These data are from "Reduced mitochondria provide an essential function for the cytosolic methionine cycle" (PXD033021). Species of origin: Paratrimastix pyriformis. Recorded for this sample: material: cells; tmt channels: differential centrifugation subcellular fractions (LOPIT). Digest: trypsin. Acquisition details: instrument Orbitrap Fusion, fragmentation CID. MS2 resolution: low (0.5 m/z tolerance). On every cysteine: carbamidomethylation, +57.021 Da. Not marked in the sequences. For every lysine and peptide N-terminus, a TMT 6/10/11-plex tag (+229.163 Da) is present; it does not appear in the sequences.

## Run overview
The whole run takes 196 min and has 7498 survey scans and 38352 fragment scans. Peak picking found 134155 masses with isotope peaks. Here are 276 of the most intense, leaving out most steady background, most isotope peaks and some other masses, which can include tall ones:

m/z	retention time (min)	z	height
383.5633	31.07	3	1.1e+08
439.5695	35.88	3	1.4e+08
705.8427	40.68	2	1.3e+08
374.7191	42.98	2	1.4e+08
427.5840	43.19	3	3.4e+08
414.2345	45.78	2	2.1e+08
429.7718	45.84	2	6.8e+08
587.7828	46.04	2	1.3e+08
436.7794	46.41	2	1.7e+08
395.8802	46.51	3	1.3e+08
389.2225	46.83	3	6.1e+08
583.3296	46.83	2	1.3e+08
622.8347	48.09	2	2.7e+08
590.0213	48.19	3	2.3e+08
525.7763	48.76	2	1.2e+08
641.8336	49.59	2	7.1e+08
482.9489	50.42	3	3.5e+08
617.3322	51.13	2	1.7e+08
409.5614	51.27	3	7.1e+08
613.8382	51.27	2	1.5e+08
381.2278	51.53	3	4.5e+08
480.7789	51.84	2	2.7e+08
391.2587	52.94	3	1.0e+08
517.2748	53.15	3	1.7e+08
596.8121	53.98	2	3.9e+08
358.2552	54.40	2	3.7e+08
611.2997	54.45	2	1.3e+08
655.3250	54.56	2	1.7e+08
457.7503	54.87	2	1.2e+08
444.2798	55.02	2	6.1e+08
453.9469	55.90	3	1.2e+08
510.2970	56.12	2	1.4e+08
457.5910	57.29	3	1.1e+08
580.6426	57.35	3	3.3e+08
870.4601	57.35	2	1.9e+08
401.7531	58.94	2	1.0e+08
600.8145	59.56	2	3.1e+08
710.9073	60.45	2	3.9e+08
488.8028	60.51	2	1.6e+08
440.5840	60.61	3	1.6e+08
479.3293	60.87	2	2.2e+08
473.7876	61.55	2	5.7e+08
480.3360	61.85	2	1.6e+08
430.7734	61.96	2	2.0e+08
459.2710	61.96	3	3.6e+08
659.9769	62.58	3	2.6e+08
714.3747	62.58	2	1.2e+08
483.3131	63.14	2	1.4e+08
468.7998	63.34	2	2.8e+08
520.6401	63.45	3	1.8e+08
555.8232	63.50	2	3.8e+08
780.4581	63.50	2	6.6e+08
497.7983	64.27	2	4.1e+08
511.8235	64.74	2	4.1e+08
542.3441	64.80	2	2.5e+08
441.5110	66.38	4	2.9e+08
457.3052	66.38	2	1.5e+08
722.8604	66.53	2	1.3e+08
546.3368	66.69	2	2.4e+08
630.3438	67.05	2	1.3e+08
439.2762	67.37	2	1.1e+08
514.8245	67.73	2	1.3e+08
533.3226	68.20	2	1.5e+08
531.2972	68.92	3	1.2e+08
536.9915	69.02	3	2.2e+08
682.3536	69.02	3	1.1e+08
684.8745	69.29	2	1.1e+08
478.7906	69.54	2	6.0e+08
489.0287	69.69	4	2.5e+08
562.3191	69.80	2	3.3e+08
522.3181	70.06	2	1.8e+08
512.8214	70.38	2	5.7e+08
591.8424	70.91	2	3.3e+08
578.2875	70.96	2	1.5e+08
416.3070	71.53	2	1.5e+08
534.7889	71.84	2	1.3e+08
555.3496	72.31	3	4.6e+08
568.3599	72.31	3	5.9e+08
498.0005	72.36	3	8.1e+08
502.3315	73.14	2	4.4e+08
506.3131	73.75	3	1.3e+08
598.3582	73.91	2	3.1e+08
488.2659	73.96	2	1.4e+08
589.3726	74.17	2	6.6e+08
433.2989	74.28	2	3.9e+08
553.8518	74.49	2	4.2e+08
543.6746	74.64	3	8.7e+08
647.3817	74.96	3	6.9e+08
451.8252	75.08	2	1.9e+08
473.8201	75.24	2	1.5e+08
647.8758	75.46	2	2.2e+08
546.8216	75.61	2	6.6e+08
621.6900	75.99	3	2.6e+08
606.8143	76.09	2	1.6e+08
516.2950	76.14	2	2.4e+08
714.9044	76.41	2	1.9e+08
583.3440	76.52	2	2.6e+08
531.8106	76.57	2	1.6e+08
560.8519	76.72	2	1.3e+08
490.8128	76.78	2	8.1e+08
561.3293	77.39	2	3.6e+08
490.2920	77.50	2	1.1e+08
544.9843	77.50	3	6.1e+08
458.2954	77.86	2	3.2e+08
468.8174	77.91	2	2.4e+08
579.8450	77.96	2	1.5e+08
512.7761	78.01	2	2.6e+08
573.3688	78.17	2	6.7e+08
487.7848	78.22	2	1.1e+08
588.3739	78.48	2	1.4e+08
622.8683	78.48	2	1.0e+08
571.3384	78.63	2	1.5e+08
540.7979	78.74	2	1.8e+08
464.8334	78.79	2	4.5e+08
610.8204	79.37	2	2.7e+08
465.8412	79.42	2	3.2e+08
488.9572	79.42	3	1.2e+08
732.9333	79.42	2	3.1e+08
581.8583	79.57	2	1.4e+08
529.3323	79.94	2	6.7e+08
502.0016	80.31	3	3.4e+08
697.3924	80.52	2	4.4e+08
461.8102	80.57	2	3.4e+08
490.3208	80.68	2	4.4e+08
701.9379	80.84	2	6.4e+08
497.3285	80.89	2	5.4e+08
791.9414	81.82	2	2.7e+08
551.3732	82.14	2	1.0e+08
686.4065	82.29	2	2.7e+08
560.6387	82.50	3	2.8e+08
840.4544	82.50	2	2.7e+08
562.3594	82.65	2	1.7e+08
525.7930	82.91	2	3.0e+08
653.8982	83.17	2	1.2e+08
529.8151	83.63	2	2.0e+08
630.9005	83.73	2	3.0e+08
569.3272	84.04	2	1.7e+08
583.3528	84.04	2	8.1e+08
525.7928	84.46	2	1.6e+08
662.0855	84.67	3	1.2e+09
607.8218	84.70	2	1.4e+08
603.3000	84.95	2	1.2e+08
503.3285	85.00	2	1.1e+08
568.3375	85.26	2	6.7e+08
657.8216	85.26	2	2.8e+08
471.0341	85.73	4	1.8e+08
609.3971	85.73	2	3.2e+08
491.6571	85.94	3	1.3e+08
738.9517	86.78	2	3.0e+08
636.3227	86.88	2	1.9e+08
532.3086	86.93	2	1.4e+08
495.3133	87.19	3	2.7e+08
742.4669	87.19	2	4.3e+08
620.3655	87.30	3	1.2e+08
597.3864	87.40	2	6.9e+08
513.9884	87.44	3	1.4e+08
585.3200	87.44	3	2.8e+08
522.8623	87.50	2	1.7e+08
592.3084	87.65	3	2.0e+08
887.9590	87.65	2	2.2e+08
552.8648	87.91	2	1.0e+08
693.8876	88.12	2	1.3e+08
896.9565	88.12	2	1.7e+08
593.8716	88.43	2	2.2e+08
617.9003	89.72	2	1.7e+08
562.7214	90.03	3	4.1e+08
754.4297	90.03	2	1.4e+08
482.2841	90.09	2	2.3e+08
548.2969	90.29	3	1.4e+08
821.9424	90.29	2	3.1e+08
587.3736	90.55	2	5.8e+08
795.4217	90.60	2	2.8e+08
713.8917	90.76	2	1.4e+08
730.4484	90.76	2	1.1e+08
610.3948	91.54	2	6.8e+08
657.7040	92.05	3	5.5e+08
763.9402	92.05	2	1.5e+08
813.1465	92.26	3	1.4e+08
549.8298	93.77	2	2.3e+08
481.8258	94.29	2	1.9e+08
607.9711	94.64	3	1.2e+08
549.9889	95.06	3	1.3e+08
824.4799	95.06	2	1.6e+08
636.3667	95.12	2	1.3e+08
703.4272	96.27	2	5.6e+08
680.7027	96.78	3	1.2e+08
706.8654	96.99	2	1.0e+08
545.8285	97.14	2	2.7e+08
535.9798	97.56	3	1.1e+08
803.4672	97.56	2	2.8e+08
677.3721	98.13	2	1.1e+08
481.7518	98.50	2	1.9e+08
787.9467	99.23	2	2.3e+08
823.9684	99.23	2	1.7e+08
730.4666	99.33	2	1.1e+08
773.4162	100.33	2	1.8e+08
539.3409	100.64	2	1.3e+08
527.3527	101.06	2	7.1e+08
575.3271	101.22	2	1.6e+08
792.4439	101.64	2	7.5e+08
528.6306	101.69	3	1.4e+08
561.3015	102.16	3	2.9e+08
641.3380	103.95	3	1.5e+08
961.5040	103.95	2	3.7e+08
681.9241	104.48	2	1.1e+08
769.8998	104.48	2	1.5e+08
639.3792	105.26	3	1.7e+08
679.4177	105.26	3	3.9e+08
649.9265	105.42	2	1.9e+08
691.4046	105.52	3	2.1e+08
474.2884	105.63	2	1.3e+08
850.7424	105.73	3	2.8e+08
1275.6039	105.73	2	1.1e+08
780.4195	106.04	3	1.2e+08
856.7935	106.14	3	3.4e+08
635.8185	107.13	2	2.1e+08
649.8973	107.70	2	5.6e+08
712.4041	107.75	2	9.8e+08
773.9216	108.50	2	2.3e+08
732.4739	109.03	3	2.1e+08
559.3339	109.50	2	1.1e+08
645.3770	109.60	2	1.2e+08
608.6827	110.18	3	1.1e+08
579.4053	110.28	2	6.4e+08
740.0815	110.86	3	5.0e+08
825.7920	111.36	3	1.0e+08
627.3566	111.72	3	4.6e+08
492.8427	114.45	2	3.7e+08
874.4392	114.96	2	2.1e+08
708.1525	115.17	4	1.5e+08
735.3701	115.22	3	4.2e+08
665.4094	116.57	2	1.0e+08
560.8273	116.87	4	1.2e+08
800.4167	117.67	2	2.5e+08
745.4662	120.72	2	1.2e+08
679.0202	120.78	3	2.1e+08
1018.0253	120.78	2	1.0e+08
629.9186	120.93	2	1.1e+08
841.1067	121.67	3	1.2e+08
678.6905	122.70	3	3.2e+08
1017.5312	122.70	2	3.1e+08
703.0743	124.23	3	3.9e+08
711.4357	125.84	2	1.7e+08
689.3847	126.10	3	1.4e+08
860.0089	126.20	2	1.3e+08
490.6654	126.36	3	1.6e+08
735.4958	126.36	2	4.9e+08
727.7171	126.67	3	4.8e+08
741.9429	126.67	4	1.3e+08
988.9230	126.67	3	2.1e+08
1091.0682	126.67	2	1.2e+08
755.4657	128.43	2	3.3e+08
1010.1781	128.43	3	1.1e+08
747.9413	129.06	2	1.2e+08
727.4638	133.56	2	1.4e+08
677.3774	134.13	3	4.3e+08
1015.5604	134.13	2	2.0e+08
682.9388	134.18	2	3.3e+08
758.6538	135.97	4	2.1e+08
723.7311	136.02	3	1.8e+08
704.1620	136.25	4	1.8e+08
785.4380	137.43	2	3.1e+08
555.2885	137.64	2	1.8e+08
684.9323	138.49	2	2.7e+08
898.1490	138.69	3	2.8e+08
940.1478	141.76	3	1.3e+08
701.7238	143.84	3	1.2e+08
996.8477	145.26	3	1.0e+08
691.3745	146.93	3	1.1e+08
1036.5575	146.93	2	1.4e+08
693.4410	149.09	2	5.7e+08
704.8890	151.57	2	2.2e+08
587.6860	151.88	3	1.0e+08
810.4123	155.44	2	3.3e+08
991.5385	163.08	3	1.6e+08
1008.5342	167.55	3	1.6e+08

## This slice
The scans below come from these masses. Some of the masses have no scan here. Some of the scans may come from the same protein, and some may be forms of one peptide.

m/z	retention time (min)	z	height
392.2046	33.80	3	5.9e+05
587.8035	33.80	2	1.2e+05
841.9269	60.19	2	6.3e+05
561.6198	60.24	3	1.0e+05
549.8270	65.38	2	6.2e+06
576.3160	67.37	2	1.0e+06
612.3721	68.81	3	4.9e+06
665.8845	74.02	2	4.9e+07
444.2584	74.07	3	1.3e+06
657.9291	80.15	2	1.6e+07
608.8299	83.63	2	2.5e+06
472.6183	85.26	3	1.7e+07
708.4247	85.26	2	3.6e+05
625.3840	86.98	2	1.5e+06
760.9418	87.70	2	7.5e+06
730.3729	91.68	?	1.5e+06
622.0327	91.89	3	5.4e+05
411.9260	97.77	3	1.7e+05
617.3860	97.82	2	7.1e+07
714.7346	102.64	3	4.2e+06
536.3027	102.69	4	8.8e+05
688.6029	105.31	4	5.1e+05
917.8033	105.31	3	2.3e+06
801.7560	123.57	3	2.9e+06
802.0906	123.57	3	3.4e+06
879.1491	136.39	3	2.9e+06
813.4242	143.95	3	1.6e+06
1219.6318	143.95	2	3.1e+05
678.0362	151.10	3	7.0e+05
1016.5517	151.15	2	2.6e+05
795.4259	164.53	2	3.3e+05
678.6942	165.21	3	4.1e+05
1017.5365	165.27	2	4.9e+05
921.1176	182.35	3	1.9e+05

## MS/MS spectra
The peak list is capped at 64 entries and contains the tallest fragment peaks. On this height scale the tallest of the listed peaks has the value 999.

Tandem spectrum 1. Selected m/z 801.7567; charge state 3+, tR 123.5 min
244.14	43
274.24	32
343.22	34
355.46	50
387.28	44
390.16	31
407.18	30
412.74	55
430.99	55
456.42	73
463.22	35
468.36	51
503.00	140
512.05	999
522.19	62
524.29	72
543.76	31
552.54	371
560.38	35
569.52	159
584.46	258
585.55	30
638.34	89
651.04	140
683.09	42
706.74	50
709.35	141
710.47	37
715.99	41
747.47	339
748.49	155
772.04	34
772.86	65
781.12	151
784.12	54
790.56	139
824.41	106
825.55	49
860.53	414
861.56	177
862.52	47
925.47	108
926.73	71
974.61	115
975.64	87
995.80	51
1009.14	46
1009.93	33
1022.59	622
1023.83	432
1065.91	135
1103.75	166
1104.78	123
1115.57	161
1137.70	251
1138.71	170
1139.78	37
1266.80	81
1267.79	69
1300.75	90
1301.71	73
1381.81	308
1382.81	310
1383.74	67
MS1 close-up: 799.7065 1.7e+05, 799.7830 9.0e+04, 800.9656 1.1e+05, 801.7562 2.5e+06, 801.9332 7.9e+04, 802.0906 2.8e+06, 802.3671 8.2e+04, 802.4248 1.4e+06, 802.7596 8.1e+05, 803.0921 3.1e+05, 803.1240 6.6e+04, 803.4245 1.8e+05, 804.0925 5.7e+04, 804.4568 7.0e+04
First choice: LLQYINEYDPTDANHIVR (confident)
From: Serine/threonine-protein kinase ppk5 (PAPYR_9378, A0ABQ8U8J0)
Ions assigned: 512.05 is y9(2+) | 1022.59 is y9 | 860.53 is b5 | 552.54 is b7(2+) | 747.47 is b4 | 1382.81 is b9 13C | 1381.81 is b9 | 584.46 is b3 | 1137.70 is y10 | 861.56 is b5 13C | 1138.71 is y10 13C | 1103.75 is b7 | 1115.57 is b17(2+) | 569.52 is y10(2+) | 748.49 is b4 13C | 709.35 is y6 | 503.00 is y9-H2O(2+) | 651.04 is y11(2+) | 790.56 is b11(2+) | 1065.91 is b16(2+) | 1104.78 is b7 13C | 974.61 is b6 or y16(2+) | 925.47 is y8 | 824.41 is y7 | 1300.75 is y11 | 638.34 is y5 | 1266.80 is b8 | 1301.71 is y11 13C | 456.42 is b2 | 524.29 is y4 | 1267.79 is b8 13C | 772.86 is y13(2+) | 412.74 is y7(2+) | 355.46 is y6(2+) | 825.55 is y7 13C | 1009.14 is b15(2+) | 387.28 is y3 | 710.47 is y6 13C | 463.22 is y8(2+) | 560.38 is y10-H2O(2+) | 343.22 is b1 | 274.24 is y2 | 585.55 is b3 13C

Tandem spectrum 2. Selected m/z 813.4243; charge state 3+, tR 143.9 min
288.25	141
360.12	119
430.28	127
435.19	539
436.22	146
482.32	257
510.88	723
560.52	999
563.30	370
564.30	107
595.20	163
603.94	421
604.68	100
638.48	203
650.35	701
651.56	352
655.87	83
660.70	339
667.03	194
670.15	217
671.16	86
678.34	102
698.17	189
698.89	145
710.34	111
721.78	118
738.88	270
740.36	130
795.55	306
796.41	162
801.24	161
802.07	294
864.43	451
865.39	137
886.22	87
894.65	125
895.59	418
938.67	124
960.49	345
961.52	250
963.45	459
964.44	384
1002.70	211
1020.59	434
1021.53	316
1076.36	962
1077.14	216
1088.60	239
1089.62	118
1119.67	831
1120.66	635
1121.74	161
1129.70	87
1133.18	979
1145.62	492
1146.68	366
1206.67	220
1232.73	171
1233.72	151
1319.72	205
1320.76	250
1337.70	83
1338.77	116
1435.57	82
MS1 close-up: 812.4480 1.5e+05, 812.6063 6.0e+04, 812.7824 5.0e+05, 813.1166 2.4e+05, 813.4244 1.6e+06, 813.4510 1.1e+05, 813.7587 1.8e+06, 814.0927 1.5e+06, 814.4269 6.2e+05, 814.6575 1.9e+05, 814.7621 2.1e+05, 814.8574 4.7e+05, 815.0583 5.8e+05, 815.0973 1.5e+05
First choice: TVTFGEVGVSSGQFYSQFLR (confident)
From: Calnexin (PAPYR_413, A0ABQ8UVM9)
Ions assigned: 1076.36 is b18(2+) | 1119.67 is b9 | 510.88 is b8(2+) | 650.35 is y5 | 1120.66 is b9 13C | 435.19 is y3 | 1145.62 is y9 | 963.45 is b7 | 864.43 is b6 | 1020.59 is b8 | 603.94 is b10(2+) | 563.30 is y4 | 1146.68 is y9 13C | 960.49 is y7 | 660.70 is y11(2+) | 1021.53 is b8 13C | 961.52 is y7 13C | 1088.60 is y8 | 1206.67 is b10 | 1002.70 is b17(2+) | 1319.72 is y11 | 638.48 is b11-H2O(2+) | 667.03 is b12-H2O(2+) | 1232.73 is y10 | 1233.72 is y10 13C | 436.22 is y3 13C | 288.25 is y2 | 865.39 is b6 13C | 740.36 is b13(2+) | 430.28 is b2 | 938.67 is b16(2+) | 1089.62 is y8 13C | 710.34 is y12(2+) | 564.30 is y4 13C | 678.34 is b4

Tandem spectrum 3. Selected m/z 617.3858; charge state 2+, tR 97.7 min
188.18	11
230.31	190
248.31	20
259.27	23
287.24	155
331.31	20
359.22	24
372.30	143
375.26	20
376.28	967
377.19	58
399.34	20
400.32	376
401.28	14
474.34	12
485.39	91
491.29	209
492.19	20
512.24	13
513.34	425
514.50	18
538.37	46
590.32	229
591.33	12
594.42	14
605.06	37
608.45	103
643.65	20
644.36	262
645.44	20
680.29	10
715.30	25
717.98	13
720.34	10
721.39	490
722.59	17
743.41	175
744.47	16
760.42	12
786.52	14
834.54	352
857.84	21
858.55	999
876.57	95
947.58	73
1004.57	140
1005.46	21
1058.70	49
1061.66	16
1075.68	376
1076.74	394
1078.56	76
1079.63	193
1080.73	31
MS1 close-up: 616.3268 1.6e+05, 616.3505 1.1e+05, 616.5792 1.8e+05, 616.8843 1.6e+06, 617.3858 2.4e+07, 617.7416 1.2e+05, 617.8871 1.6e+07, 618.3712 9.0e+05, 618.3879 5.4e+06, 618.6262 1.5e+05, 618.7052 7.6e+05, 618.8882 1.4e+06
First choice: GLIMVDK (confident)
From: Calnexin (PAPYR_413, A0ABQ8UVM9)
Ions assigned: 858.55 is b6 | 376.28 is y1 | 721.39 is y4 | 513.34 is b3 | 400.32 is b2 | 834.54 is y5 | 644.36 is b4 | 590.32 is y3 | 491.29 is y2 | 743.41 is b5 | 287.24 is b1 | 372.30 is a2 | 608.45 is precursor-H2O(2+) | 485.39 is a3 | 947.58 is y6 | 377.19 is y1 13C | 359.22 is y1-NH3 | 259.27 is a1 | 645.44 is b4 13C | 492.19 is y2 13C | 514.50 is b3 13C | 722.59 is y4 13C | 744.47 is b5 13C | 401.28 is b2 13C | 591.33 is y3 13C

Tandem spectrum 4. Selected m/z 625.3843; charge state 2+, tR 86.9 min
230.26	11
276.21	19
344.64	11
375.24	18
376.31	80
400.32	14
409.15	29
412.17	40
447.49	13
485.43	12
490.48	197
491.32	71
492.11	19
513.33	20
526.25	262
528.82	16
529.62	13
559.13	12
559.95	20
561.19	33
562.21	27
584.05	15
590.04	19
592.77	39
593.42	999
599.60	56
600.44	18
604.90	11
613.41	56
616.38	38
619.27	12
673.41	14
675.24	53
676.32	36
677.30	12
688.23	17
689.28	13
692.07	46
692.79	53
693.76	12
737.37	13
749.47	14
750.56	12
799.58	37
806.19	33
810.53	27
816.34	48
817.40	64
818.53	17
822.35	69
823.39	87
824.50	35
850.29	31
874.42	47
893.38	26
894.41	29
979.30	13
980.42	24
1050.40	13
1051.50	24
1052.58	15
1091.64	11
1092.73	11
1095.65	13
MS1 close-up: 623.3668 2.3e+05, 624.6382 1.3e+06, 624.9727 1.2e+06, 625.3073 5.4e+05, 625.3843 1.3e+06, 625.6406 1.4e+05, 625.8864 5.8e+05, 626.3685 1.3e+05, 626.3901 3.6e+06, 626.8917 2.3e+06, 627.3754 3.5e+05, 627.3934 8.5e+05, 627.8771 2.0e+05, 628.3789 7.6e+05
Relative to scan 3, this peptide measures about 16.00 Da heavier. Shared peaks include that scan's b3 and y1. Shifted by that mass: scan 3's b6 to 874.42.
First choice: GLIM[Oxidation]VDK (probable)
From: Calnexin (PAPYR_413, A0ABQ8UVM9)
Ions assigned: 376.31 is y1 | 874.42 is b6 | 616.38 is precursor-H2O(2+) | 513.33 is b3

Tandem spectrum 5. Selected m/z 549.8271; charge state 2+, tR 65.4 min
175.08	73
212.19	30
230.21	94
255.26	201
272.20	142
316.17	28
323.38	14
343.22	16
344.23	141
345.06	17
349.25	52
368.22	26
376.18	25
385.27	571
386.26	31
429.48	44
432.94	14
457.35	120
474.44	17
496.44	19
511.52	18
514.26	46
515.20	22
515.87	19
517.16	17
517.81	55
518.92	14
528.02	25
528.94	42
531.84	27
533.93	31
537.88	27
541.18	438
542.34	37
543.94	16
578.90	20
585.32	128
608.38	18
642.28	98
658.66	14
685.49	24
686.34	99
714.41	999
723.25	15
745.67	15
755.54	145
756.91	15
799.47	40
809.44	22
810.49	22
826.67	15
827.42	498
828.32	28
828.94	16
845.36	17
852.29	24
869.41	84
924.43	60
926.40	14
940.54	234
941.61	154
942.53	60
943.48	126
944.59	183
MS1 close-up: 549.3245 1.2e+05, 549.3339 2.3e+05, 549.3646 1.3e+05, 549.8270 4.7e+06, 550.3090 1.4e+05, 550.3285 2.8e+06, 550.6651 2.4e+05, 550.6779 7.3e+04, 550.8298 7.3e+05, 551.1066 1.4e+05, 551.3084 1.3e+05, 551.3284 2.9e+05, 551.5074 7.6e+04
First choice: NLQEIPR (confident)
From: Calnexin (PAPYR_413, A0ABQ8UVM9)
Ions assigned: 714.41 is b4 | 385.27 is y3 | 827.42 is b5 | 541.18 is precursor-H2O(2+) | 755.54 is y6 | 272.20 is y2 | 344.23 is b1 | 585.32 is b3 | 457.35 is b2 | 642.28 is y5 | 175.08 is y1 | 924.43 is b6 | 514.26 is y4 | 799.47 is a5 | 386.26 is y3 13C | 828.32 is b5 13C | 316.17 is a1 | 368.22 is y3-NH3 | 809.44 is b5-H2O

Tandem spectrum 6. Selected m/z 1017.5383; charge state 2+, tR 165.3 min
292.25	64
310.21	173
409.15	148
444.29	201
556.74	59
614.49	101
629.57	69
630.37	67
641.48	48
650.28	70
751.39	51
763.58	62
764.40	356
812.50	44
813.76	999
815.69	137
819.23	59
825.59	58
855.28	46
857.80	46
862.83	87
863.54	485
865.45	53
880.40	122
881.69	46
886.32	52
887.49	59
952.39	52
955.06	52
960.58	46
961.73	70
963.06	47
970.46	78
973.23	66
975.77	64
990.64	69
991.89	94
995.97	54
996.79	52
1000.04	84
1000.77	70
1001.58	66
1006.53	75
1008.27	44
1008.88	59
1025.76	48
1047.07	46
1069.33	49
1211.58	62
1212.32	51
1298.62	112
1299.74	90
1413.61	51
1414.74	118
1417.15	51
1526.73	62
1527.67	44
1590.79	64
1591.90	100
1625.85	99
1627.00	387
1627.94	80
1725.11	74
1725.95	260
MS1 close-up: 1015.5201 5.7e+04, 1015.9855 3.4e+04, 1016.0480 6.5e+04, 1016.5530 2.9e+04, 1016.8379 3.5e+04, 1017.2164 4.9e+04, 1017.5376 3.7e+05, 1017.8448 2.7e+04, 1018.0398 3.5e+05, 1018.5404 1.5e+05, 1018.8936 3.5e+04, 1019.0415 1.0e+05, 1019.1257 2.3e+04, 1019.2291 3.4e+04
First choice: ITPPIEMTDADLVVQY (confident)
From: Calnexin (PAPYR_413, A0ABQ8UVM9)
Ions assigned: 444.29 is b2 | 310.21 is y2 | 409.15 is y3 | 880.40 is b6 | 1298.62 is b10 | 1625.85 is b13 | 1299.74 is b10 13C | 1006.53 is y9-NH3 | 1725.11 is b14 | 1590.79 is y14 | 292.25 is y2-H2O | 1526.73 is b12 | 1413.61 is b11 | 751.39 is b5 | 1527.67 is b12 13C

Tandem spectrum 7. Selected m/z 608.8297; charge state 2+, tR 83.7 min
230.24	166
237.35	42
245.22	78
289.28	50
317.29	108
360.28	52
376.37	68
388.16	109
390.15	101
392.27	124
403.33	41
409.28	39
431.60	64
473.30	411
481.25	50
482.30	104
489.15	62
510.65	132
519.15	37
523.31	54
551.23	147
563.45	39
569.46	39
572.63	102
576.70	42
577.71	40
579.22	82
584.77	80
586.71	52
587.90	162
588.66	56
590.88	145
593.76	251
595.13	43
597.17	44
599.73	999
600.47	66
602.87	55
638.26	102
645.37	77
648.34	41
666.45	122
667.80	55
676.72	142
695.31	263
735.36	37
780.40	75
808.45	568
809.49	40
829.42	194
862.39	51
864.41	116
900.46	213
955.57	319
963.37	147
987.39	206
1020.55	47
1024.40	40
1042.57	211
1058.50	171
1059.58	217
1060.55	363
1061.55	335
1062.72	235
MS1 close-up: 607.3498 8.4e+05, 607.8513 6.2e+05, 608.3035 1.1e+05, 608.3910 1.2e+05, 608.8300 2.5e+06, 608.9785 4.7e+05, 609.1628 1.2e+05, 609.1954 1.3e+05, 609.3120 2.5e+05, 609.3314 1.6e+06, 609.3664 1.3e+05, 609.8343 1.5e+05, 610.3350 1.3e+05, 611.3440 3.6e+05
First choice: SAYSGLFSR (confident)
From: peptidylprolyl isomerase (PAPYR_3706, A0ABQ8UNC5)
Ions assigned: 599.73 is precursor-H2O(2+) | 808.45 is b6 | 955.57 is b7 | 695.31 is b5 | 900.46 is y8 | 1042.57 is b8 | 829.42 is y7 | 551.23 is b3 | 392.27 is y3-NH3 | 666.45 is y6 | 388.16 is b2 | 317.29 is b1 | 638.26 is b4 | 579.22 is y5 | 245.22 is y2-NH3 | 780.40 is a6 | 523.31 is a3 | 360.28 is a2 | 289.28 is a1 | 648.34 is y6-H2O | 809.49 is b6 13C | 409.28 is y3

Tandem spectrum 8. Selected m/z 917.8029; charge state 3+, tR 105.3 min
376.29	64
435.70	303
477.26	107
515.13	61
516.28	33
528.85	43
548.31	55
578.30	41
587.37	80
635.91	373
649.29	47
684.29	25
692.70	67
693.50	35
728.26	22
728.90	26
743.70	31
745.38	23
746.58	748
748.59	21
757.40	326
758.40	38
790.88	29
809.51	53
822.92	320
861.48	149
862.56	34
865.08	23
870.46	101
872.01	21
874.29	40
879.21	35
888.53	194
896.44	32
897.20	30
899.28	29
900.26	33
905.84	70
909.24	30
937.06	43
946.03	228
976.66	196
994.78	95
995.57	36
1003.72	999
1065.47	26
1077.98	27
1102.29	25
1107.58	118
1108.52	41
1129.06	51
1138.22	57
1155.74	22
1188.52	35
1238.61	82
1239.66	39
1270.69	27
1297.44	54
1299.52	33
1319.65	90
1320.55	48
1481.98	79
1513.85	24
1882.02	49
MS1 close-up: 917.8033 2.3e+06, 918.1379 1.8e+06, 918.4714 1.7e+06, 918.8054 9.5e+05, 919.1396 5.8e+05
First choice: KPADWVDNEMMDDPTATK (confident)
From: Calnexin (PAPYR_413, A0ABQ8UVM9)
Ions assigned: 1003.72 is b13(2+) | 746.58 is y5 | 635.91 is b7(2+) | 757.40 is b9(2+) | 822.92 is b10(2+) | 435.70 is b4(2+) | 946.03 is b12(2+) | 976.66 is y7 | 888.53 is b11(2+) | 861.48 is y6 | 1107.58 is y8 | 477.26 is y2 | 870.46 is b4 | 994.78 is b13-H2O(2+) | 1238.61 is y9 | 587.37 is b1 | 376.29 is y1 | 1138.22 is b16(2+) | 548.31 is y3 | 1129.06 is b16-H2O(2+) | 1882.02 is y14 | 649.29 is y4 | 937.06 is b12-H2O(2+) | 528.85 is b5(2+) | 1108.52 is y8 13C | 1239.66 is y9 13C | 1188.52 is b17(2+) | 862.56 is y6 13C | 1270.69 is b7 | 1513.85 is b9 | 1155.74 is b6 | 748.59 is b9-H2O(2+)

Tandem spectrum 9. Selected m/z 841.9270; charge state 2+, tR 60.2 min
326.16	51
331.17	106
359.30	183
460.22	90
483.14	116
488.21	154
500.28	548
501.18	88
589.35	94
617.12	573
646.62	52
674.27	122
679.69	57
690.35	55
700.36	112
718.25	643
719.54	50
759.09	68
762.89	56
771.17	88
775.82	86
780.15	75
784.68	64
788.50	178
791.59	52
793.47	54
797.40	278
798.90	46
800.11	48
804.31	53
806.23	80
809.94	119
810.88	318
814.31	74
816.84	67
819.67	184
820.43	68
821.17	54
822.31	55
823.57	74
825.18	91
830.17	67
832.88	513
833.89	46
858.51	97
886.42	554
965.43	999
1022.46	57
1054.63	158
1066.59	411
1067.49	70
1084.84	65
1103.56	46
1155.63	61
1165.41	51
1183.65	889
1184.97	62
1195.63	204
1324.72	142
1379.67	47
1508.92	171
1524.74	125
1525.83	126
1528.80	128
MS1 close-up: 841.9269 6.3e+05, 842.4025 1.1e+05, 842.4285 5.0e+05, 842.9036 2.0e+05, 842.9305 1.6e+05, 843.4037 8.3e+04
First choice: EEETPAPAEPVER (confident)
From: Calnexin (PAPYR_413, A0ABQ8UVM9)
Ions assigned: 965.43 is y9 | 1183.65 is b9 | 718.25 is b4 | 617.12 is b3 | 886.42 is b6 | 500.28 is y4 | 832.88 is precursor-H2O(2+) | 1066.59 is y10 | 797.40 is y7 or b5-H2O | 1195.63 is y11 | 359.30 is b1 | 1508.92 is b12 | 1054.63 is b8 | 488.21 is b2 | 1324.72 is y12 | 483.14 is y9(2+) or y4-NH3 | 700.36 is y6 or b4-H2O | 331.17 is a1 | 858.51 is a6 | 589.35 is a3 | 460.22 is a2 | 501.18 is y4 13C | 1067.49 is y10 13C | 1155.63 is a9 | 690.35 is a4 | 1165.41 is b9-H2O | 1379.67 is b11

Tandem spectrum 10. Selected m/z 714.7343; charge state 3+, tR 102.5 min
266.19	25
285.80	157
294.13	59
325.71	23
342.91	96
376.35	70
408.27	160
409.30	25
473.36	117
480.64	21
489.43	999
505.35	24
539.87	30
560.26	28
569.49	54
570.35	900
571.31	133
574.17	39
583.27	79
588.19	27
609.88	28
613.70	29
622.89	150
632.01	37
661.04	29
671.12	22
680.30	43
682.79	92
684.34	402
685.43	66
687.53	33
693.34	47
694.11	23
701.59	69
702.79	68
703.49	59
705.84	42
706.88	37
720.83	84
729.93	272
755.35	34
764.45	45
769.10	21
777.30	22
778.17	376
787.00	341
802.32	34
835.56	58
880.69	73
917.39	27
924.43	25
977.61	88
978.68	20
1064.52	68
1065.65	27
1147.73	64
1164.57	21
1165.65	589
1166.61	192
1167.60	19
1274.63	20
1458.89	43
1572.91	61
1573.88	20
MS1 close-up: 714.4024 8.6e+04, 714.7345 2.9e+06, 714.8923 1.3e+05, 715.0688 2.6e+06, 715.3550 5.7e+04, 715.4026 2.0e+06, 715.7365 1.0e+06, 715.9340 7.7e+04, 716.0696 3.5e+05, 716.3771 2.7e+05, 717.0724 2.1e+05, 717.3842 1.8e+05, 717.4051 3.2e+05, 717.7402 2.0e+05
First choice: TGSLLTDM[Oxidation]TPPVNPPK (confident)
From: Calnexin (PAPYR_413, A0ABQ8UVM9)
Ions assigned: 489.43 is y7(2+) | 570.35 is y3 | 1165.65 is b9 | 684.34 is y4 | 778.17 is y12(2+) | 787.00 is b13(2+) | 729.93 is b12(2+) | 1166.61 is b9 13C | 285.80 is y3(2+) | 622.89 is b10-H2O(2+) | 571.31 is y3 13C | 473.36 is y2 | 342.91 is y4(2+) | 977.61 is y7 | 720.83 is b12-H2O(2+) | 583.27 is b9(2+) | 880.69 is y6 | 376.35 is y1 | 701.59 is b5 | 1064.52 is b8 | 685.43 is y4 13C | 1572.91 is b13 | 835.56 is b14(2+) | 680.30 is b11(2+) | 1458.89 is b12 | 632.01 is b10(2+) | 802.32 is b6 | 539.87 is y8(2+) | 613.70 is y9(2+) | 917.39 is b7 | 588.19 is b4 | 1065.65 is b8 13C | 671.12 is y10(2+) | 978.68 is y7 13C | 1573.88 is b13 13C

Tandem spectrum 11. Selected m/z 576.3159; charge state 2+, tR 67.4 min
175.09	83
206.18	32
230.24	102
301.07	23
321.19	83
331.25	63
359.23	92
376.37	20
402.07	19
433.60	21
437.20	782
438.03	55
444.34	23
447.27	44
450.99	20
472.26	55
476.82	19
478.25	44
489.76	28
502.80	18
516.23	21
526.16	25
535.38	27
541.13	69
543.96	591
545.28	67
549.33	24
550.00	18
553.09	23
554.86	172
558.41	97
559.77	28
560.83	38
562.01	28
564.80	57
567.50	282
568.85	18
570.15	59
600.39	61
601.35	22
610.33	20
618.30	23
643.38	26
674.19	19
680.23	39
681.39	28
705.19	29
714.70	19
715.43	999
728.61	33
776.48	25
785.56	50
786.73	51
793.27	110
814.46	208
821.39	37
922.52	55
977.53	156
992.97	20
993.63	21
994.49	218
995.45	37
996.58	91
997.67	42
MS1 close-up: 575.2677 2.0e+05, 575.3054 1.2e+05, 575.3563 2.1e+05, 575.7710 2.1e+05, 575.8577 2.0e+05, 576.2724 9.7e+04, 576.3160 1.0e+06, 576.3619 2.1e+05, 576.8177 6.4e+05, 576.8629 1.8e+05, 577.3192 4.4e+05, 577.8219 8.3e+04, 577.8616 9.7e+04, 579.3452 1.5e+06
First choice: no confident match

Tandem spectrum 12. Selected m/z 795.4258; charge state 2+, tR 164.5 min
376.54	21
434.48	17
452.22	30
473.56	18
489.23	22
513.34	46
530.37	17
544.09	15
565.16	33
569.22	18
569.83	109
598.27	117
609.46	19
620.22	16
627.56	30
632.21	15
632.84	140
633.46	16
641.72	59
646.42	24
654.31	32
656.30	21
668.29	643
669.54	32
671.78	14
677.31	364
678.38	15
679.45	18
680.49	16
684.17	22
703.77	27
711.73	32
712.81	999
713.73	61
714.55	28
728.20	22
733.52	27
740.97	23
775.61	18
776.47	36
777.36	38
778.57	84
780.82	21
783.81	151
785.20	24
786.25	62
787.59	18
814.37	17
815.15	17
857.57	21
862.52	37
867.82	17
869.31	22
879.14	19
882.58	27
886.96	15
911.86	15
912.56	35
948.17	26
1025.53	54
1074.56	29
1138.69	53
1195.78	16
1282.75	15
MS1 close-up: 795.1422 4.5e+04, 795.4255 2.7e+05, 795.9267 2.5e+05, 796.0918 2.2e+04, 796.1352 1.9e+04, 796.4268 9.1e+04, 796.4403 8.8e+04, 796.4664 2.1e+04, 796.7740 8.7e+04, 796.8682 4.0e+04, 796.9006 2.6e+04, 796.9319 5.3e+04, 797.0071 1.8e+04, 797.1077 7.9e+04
First choice: YQVIEYLGSAAF (probable)
From: Serine/threonine-protein kinase ppk5 (PAPYR_9378, A0ABQ8U8J0)
Ions assigned: 1025.53 is b6 | 1138.69 is b7 | 862.52 is b5 | 452.22 is y5 | 733.52 is b4

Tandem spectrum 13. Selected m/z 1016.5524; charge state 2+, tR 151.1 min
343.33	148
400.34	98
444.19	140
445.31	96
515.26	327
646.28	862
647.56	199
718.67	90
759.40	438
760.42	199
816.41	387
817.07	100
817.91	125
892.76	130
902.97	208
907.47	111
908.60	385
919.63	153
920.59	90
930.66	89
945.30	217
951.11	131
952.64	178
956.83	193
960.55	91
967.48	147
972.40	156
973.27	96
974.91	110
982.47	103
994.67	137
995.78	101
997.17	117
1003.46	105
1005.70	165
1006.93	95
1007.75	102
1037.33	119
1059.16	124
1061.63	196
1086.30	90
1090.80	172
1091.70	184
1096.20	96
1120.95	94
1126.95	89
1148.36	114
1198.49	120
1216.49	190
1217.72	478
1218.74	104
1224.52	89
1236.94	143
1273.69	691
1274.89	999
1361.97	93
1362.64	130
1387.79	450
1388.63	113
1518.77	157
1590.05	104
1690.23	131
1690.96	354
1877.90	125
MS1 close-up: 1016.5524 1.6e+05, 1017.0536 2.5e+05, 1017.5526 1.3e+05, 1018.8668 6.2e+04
First choice: ITAMIGPFPAEMLAQGR (probable)
From: Serine/threonine-protein kinase ppk5 (PAPYR_9378, A0ABQ8U8J0)
Ions assigned: 646.28 is b4 | 1273.69 is y12 | 759.40 is b5 | 816.41 is b6 | 515.26 is b3 | 760.42 is b5 13C | 1216.49 is y11 | 972.40 is y9 | 343.33 is b1 | 444.19 is b2 | 1198.49 is y11-H2O | 1007.75 is precursor-H2O(2+) | 973.27 is y9 13C

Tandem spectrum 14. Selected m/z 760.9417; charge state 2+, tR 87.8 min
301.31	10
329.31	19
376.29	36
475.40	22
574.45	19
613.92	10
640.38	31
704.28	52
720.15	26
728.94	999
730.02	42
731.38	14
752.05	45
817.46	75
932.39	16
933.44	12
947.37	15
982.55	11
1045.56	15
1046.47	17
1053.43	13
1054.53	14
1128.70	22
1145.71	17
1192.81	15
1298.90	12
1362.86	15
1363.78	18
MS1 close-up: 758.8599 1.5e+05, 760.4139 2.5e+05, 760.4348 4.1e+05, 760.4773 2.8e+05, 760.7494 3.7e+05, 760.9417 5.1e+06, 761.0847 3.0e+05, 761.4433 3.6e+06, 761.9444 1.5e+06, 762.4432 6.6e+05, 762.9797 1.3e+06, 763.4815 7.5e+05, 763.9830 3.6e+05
First choice: VM[Oxidation]IDNEVVK (confident)
From: Calnexin (PAPYR_413, A0ABQ8UVM9)
Ions assigned: 817.46 is y5 | 704.28 is b4 | 752.05 is precursor-H2O(2+) | 376.29 is y1 | 475.40 is y2 | 1128.70 is b8-NH3 | 574.45 is y3

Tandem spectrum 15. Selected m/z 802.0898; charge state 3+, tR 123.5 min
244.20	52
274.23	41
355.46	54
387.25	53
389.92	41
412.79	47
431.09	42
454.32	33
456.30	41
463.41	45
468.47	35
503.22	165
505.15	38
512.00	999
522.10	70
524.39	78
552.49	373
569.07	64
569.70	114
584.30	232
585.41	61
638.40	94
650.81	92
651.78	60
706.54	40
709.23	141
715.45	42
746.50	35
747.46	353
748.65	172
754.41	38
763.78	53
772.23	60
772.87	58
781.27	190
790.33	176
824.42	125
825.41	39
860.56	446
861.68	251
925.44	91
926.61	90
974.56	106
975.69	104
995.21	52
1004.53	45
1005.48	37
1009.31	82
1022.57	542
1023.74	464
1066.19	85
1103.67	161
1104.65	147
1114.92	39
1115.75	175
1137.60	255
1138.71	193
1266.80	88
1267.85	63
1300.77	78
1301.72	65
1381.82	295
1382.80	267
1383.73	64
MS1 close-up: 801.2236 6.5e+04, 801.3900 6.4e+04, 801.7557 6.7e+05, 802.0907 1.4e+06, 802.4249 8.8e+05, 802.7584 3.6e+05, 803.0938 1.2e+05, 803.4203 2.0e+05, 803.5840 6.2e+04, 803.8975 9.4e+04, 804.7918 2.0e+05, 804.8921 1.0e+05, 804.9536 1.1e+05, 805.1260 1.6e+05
First choice: LLQYINEYDPTDANHIVR at M+1 (confident)
From: Serine/threonine-protein kinase ppk5 (PAPYR_9378, A0ABQ8U8J0)
Ions assigned: 512.00 is y9(2+) | 1022.57 is y9 | 860.56 is b5 | 552.49 is b7(2+) | 747.46 is b4 | 1381.82 is b9 | 1382.80 is b9 13C | 1137.60 is y10 | 861.68 is b5 13C | 584.30 is b3 | 1138.71 is y10 13C | 790.33 is b11(2+) | 748.65 is b4 13C | 1103.67 is b7 | 824.42 is y7 | 569.70 is y10(2+) | 974.56 is b6 or y16(2+) | 638.40 is y5 | 650.81 is y11(2+) | 925.44 is y8 | 1266.80 is b8 | 1009.31 is b15(2+) | 524.39 is y4 | 1300.77 is y11 | 1301.72 is y11 13C | 1267.85 is b8 13C | 585.41 is b3 13C | 355.46 is y6(2+) | 387.25 is y3 | 412.79 is y7(2+) | 463.41 is y8(2+) | 1004.53 is y9-H2O | 715.45 is y12(2+) | 274.23 is y2 | 456.30 is b2 | 825.41 is y7 13C

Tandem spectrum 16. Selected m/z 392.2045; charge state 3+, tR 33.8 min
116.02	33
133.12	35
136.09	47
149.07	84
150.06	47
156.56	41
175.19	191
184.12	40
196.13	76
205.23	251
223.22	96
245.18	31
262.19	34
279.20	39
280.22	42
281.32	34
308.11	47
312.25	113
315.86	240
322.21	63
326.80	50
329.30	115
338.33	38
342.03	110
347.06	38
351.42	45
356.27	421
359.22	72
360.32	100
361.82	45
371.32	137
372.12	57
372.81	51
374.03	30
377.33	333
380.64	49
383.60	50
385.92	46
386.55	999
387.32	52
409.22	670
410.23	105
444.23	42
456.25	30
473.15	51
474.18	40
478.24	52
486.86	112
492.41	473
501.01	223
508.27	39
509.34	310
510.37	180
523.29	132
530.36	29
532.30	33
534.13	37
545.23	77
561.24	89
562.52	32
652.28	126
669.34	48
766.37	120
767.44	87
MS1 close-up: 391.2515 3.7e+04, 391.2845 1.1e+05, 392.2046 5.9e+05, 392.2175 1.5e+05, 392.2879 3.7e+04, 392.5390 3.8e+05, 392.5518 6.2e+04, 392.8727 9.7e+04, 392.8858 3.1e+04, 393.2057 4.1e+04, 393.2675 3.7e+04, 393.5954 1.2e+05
First choice: VYCNPHR (confident)
From: Serine/threonine-protein kinase ppk5 (PAPYR_9378, A0ABQ8U8J0)
Ions assigned: 386.55 is precursor-H2O(3+) | 409.22 is y3 | 492.41 is b2 | 205.23 is y3(2+) | 501.01 is b6(2+) | 175.19 is y1 | 523.29 is y4 | 652.28 is b3 | 766.37 is b4 | 329.30 is b1 | 312.25 is y2 | 342.03 is y5(2+) | 410.23 is y3 13C | 136.09 is imm Y | 262.19 is y4(2+)

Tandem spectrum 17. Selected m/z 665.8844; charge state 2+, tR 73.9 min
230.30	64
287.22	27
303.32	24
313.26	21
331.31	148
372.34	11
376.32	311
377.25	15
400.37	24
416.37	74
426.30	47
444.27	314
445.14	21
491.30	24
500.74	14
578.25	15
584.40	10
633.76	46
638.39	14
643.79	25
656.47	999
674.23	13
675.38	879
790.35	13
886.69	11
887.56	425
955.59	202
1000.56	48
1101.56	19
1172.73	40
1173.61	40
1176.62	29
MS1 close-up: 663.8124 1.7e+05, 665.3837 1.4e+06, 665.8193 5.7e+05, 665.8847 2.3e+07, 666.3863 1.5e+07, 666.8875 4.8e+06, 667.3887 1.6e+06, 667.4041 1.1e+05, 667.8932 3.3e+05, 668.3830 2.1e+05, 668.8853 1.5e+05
First choice: TIPDPSDK (confident)
From: Calnexin (PAPYR_413, A0ABQ8UVM9)
Ions assigned: 656.47 is b4 | 675.38 is y4 | 887.56 is y6 | 444.27 is b2 | 376.32 is y1 | 955.59 is b7 | 331.31 is b1 | 416.37 is a2 | 1000.56 is y7 | 426.30 is b2-H2O | 491.30 is y2 | 303.32 is a1 | 445.14 is b2 13C | 377.25 is y1 13C | 638.39 is b4-H2O

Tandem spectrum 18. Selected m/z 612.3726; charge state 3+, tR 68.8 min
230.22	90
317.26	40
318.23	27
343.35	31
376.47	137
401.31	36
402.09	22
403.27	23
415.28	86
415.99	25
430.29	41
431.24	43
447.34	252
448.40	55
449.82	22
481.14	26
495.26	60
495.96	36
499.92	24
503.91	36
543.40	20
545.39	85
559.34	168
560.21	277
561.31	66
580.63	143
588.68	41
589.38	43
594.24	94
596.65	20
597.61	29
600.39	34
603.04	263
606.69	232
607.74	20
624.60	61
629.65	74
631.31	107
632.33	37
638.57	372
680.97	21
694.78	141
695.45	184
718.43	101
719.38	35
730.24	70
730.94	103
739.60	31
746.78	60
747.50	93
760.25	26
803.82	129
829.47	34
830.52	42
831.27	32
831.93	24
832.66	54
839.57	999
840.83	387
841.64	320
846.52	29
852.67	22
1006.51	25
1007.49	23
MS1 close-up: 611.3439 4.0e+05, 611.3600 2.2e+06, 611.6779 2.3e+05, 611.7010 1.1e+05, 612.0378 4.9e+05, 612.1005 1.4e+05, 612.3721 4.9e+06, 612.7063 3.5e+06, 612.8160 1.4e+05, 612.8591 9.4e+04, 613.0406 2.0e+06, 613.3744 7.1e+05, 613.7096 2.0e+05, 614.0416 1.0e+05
First choice: LKECQSALAK (confident)
From: Calnexin (PAPYR_413, A0ABQ8UVM9)
Ions assigned: 638.57 is b7(2+) | 560.21 is y3 | 603.04 is b6(2+) | 447.34 is y2 | 606.69 is precursor-H2O(3+) | 559.34 is b5(2+) or y8-H2O(2+) | 694.78 is b8(2+) | 376.47 is y1 | 631.31 is y4 | 718.43 is y5 | 594.24 is b6-H2O(2+) or b6-NH3(2+) | 561.31 is y3 13C | 448.40 is y2 13C | 430.29 is y2-NH3 | 632.33 is y4 13C | 503.91 is y7(2+) | 719.38 is y5 13C | 343.35 is b1 | 846.52 is y6 | 1006.51 is y7

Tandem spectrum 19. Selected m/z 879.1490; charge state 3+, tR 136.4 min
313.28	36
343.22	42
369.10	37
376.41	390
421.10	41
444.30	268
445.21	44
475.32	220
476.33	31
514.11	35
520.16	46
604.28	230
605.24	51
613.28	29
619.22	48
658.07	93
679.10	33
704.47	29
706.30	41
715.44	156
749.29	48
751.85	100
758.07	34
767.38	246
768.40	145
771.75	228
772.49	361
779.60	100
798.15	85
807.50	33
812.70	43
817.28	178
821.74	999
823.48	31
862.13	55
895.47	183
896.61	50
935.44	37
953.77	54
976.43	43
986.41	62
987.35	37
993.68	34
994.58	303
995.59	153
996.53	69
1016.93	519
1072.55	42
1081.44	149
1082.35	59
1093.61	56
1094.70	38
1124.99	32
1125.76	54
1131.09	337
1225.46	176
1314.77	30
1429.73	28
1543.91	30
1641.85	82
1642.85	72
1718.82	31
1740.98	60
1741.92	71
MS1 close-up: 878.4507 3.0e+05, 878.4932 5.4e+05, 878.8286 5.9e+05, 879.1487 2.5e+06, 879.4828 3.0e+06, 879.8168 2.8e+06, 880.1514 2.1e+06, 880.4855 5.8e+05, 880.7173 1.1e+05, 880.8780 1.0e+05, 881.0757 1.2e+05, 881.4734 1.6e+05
First choice: ITPPIEM[Oxidation]TDADLVVQYEVK (confident)
From: Calnexin (PAPYR_413, A0ABQ8UVM9)
Ions assigned: 821.74 is b13(2+) | 1016.93 is b16(2+) | 376.41 is y1 | 994.58 is y6 | 444.30 is b2 | 767.38 is y4 | 604.28 is y3 | 771.75 is b12(2+) | 475.32 is y2 | 895.47 is y5 | 715.44 is b11(2+) | 995.59 is y6 13C | 1081.44 is b17(2+) | 768.40 is y4 13C | 658.07 is b10(2+) | 1641.85 is b13 | 1642.85 is b13 13C | 1741.92 is b14 13C | 1740.98 is b14 | 1093.61 is y7 | 862.13 is b14-H2O(2+) | 605.24 is y3 13C | 896.61 is y5 13C | 445.21 is b2 13C | 343.22 is b1 | 706.30 is b11-H2O(2+) | 1094.70 is y7 13C | 476.33 is y2 13C | 1314.77 is b10 | 613.28 is b9-H2O(2+) | 1429.73 is b11

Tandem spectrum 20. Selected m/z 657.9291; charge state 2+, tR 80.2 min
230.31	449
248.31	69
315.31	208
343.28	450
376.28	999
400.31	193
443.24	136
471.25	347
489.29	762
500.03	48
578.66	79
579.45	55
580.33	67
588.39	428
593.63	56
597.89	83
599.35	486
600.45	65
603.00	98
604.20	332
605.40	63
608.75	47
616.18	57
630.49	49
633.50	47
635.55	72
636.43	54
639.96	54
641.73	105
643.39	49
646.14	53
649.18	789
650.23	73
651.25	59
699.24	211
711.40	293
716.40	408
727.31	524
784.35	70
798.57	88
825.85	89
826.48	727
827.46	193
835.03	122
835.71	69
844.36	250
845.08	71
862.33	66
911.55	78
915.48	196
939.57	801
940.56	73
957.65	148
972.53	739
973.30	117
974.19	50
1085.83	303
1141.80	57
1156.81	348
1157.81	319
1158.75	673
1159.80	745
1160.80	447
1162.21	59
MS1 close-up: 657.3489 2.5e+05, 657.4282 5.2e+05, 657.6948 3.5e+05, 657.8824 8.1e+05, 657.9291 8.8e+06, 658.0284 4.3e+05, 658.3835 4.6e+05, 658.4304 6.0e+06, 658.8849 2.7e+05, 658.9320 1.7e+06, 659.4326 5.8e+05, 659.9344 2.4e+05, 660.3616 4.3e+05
First choice: LGAQQVIK (confident)
From: peptidylprolyl isomerase (PAPYR_3706, A0ABQ8UNC5)
Ions assigned: 376.28 is y1 | 939.57 is b7 | 649.18 is precursor-H2O(2+) | 489.29 is y2 | 972.53 is y7 | 826.48 is b6 | 727.31 is b5 | 599.35 is b4 | 343.28 is b1 | 588.39 is y3 | 716.40 is y4 | 471.25 is b3 | 844.36 is y5 | 315.31 is a1 | 915.48 is y6 | 400.31 is b2 | 443.24 is a3 | 911.55 is a7 | 940.56 is b7 13C | 600.45 is b4 13C

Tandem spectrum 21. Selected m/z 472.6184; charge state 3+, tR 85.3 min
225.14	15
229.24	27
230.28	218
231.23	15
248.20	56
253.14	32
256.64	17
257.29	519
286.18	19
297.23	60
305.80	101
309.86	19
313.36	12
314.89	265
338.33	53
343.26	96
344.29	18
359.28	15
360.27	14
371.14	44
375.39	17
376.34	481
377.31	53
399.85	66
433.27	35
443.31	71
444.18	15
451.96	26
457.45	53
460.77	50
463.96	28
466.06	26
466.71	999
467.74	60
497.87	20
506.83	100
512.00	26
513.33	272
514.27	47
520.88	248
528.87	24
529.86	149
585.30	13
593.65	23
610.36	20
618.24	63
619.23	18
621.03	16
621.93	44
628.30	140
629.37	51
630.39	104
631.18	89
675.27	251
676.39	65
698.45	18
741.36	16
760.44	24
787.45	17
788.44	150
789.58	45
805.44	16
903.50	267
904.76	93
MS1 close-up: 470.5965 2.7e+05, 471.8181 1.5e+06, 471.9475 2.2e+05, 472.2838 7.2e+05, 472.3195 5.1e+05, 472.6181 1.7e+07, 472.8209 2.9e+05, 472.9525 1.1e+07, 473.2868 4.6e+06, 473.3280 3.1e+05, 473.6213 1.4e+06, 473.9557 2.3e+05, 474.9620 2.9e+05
First choice: LQFGLDHK (confident)
From: peptidylprolyl isomerase (PAPYR_3706, A0ABQ8UNC5)
Ions assigned: 466.71 is precursor-H2O(3+) | 257.29 is y2(2+) | 376.34 is y1 | 513.33 is y2 | 903.50 is b6 | 314.89 is y3(2+) | 675.27 is b4 | 520.88 is b7(2+) | 788.44 is b5 | 628.30 is y3 | 343.26 is b1 | 399.85 is y5(2+) | 676.39 is b4 13C | 618.24 is b3 | 338.33 is b4(2+) | 377.31 is y1 13C | 629.37 is y3 13C | 514.27 is y2 13C | 789.58 is b5 13C | 371.14 is y4(2+) | 619.23 is b3 13C

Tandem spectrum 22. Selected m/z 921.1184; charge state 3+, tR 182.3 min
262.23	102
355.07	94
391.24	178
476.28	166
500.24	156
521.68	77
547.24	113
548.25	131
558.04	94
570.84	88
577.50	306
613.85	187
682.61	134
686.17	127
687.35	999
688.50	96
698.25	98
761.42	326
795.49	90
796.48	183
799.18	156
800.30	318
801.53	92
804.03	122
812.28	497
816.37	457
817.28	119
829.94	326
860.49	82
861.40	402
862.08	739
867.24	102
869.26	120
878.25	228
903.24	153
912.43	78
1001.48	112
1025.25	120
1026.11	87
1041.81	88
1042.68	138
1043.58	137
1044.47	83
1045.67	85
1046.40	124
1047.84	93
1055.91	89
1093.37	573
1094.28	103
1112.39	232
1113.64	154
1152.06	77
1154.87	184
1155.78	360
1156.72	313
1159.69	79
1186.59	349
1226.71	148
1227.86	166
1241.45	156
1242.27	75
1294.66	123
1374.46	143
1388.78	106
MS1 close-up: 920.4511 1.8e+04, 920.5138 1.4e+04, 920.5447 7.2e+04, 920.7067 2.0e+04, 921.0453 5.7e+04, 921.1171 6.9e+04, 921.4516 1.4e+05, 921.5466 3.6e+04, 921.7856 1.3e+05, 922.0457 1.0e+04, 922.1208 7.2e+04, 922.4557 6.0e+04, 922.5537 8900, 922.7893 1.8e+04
First choice: FVAPTAPEALFFESFDDAWESR (confident)
From: Calnexin (PAPYR_413, A0ABQ8UVM9)
Ions assigned: 687.35 is b11(2+) | 1093.37 is b18(2+) | 816.37 is b6 | 761.42 is b12(2+) | 577.50 is y4 | 1112.39 is y9 | 878.25 is y7 | 391.24 is y3 | 476.28 is b2 | 1241.45 is y10 | 1226.71 is b10 | 1042.68 is b8 | 1025.25 is y8 | 869.26 is b14(2+) | 817.28 is b6 13C | 547.24 is b3 | 262.23 is y2 | 1026.11 is y8 13C | 521.68 is b8(2+) | 1242.27 is y10 13C

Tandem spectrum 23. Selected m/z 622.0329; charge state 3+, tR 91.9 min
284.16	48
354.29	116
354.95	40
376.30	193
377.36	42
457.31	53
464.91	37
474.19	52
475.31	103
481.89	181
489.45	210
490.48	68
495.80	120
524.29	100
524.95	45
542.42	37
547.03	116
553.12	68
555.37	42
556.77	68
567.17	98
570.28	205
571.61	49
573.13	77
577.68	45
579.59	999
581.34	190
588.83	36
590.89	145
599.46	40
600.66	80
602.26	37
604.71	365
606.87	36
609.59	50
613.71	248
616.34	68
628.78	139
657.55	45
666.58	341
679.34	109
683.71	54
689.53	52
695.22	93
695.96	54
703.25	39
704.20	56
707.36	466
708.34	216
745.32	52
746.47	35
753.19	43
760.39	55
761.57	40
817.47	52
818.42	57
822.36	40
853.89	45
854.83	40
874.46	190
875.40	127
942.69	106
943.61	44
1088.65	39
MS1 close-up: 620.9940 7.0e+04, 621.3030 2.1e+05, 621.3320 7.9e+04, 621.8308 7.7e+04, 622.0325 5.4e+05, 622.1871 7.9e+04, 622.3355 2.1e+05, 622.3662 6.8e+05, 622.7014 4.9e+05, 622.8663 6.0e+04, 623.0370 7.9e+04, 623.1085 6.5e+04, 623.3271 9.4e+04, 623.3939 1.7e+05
First choice: AVGLHPWGGGVEVK (confident)
From: Uncharacterized protein (PAPYR_2037, A0ABQ8USP7)
Ions assigned: 579.59 is y9(2+) | 707.36 is b5 | 708.34 is b5 13C | 570.28 is b4 or y9-H2O(2+) | 376.30 is y1 | 874.46 is y7 | 581.34 is b10(2+) | 875.40 is y7 13C | 495.80 is b7(2+) | 354.29 is b5(2+) | 475.31 is y2 | 524.29 is b8(2+) | 695.22 is b12(2+) or y11-H2O(2+) | 760.39 is y5 | 817.47 is y6 | 377.36 is y1 13C

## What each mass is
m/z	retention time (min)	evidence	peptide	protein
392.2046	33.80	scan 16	VYCNPHR	Serine/threonine-protein kinase ppk5 (A0ABQ8U8J0)
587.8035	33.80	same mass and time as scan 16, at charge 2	VYCNPHR	Serine/threonine-protein kinase ppk5 (A0ABQ8U8J0)
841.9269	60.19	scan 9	EEETPAPAEPVER	Calnexin (A0ABQ8UVM9)
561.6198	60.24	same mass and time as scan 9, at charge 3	EEETPAPAEPVER	Calnexin (A0ABQ8UVM9)
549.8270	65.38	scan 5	NLQEIPR	Calnexin (A0ABQ8UVM9)
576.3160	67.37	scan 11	no label	-
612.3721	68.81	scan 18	LKECQSALAK	Calnexin (A0ABQ8UVM9)
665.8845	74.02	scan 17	TIPDPSDK	Calnexin (A0ABQ8UVM9)
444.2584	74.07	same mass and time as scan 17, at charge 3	TIPDPSDK	Calnexin (A0ABQ8UVM9)
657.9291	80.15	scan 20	LGAQQVIK	peptidylprolyl isomerase (A0ABQ8UNC5)
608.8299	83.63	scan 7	SAYSGLFSR	peptidylprolyl isomerase (A0ABQ8UNC5)
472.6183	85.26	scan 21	LQFGLDHK	peptidylprolyl isomerase (A0ABQ8UNC5)
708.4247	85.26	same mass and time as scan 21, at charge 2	LQFGLDHK	peptidylprolyl isomerase (A0ABQ8UNC5)
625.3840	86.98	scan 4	GLIM[Oxidation]VDK	Calnexin (A0ABQ8UVM9)
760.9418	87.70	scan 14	VM[Oxidation]IDNEVVK	Calnexin (A0ABQ8UVM9)
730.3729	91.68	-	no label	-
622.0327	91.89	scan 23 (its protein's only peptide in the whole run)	AVGLHPWGGGVEVK	Uncharacterized protein (A0ABQ8USP7) (rests on one peptide)
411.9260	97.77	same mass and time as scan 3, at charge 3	GLIMVDK	Calnexin (A0ABQ8UVM9)
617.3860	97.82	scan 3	GLIMVDK	Calnexin (A0ABQ8UVM9)
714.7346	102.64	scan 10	TGSLLTDM[Oxidation]TPPVNPPK	Calnexin (A0ABQ8UVM9)
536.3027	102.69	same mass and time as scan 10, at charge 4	TGSLLTDM[Oxidation]TPPVNPPK	Calnexin (A0ABQ8UVM9)
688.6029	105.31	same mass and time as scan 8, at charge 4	KPADWVDNEMMDDPTATK	Calnexin (A0ABQ8UVM9)
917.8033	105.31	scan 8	KPADWVDNEMMDDPTATK	Calnexin (A0ABQ8UVM9)
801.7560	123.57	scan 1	LLQYINEYDPTDANHIVR	Serine/threonine-protein kinase ppk5 (A0ABQ8U8J0)
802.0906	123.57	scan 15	LLQYINEYDPTDANHIVR at M+1	Serine/threonine-protein kinase ppk5 (A0ABQ8U8J0)
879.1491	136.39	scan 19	ITPPIEM[Oxidation]TDADLVVQYEVK	Calnexin (A0ABQ8UVM9)
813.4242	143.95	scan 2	TVTFGEVGVSSGQFYSQFLR	Calnexin (A0ABQ8UVM9)
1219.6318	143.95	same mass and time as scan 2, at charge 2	TVTFGEVGVSSGQFYSQFLR	Calnexin (A0ABQ8UVM9)
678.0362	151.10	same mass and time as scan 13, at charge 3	ITAMIGPFPAEMLAQGR	Serine/threonine-protein kinase ppk5 (A0ABQ8U8J0)
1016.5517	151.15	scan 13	ITAMIGPFPAEMLAQGR	Serine/threonine-protein kinase ppk5 (A0ABQ8U8J0)
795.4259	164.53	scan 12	YQVIEYLGSAAF	Serine/threonine-protein kinase ppk5 (A0ABQ8U8J0)
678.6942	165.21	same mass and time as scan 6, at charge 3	ITPPIEMTDADLVVQY	Calnexin (A0ABQ8UVM9)
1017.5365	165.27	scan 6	ITPPIEMTDADLVVQY	Calnexin (A0ABQ8UVM9)
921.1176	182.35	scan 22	FVAPTAPEALFFESFDDAWESR	Calnexin (A0ABQ8UVM9)

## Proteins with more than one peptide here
- Scans 1, 12, 13, 15 and 16: 4 peptides of Serine/threonine-protein kinase ppk5 (PAPYR_9378, A0ABQ8U8J0). These scans cover residues 439-445, 466-477, 585-602 and 754-770 of its 865 residues.
- Scans 2, 3, 4, 5, 6, 8, 9, 10, 14, 17, 18, 19 and 22: 12 peptides of Calnexin (PAPYR_413, A0ABQ8UVM9). These scans cover residues 34-43, 320-339, 379-385, 459-480, 508-514, 524-542, 636-686 and 988-1000 of its 1013 residues.
- Scans 7, 20 and 21: 3 peptides of peptidylprolyl isomerase (PAPYR_3706, A0ABQ8UNC5). These scans cover residues 69-76, 135-142 and 295-303 of its 385 residues.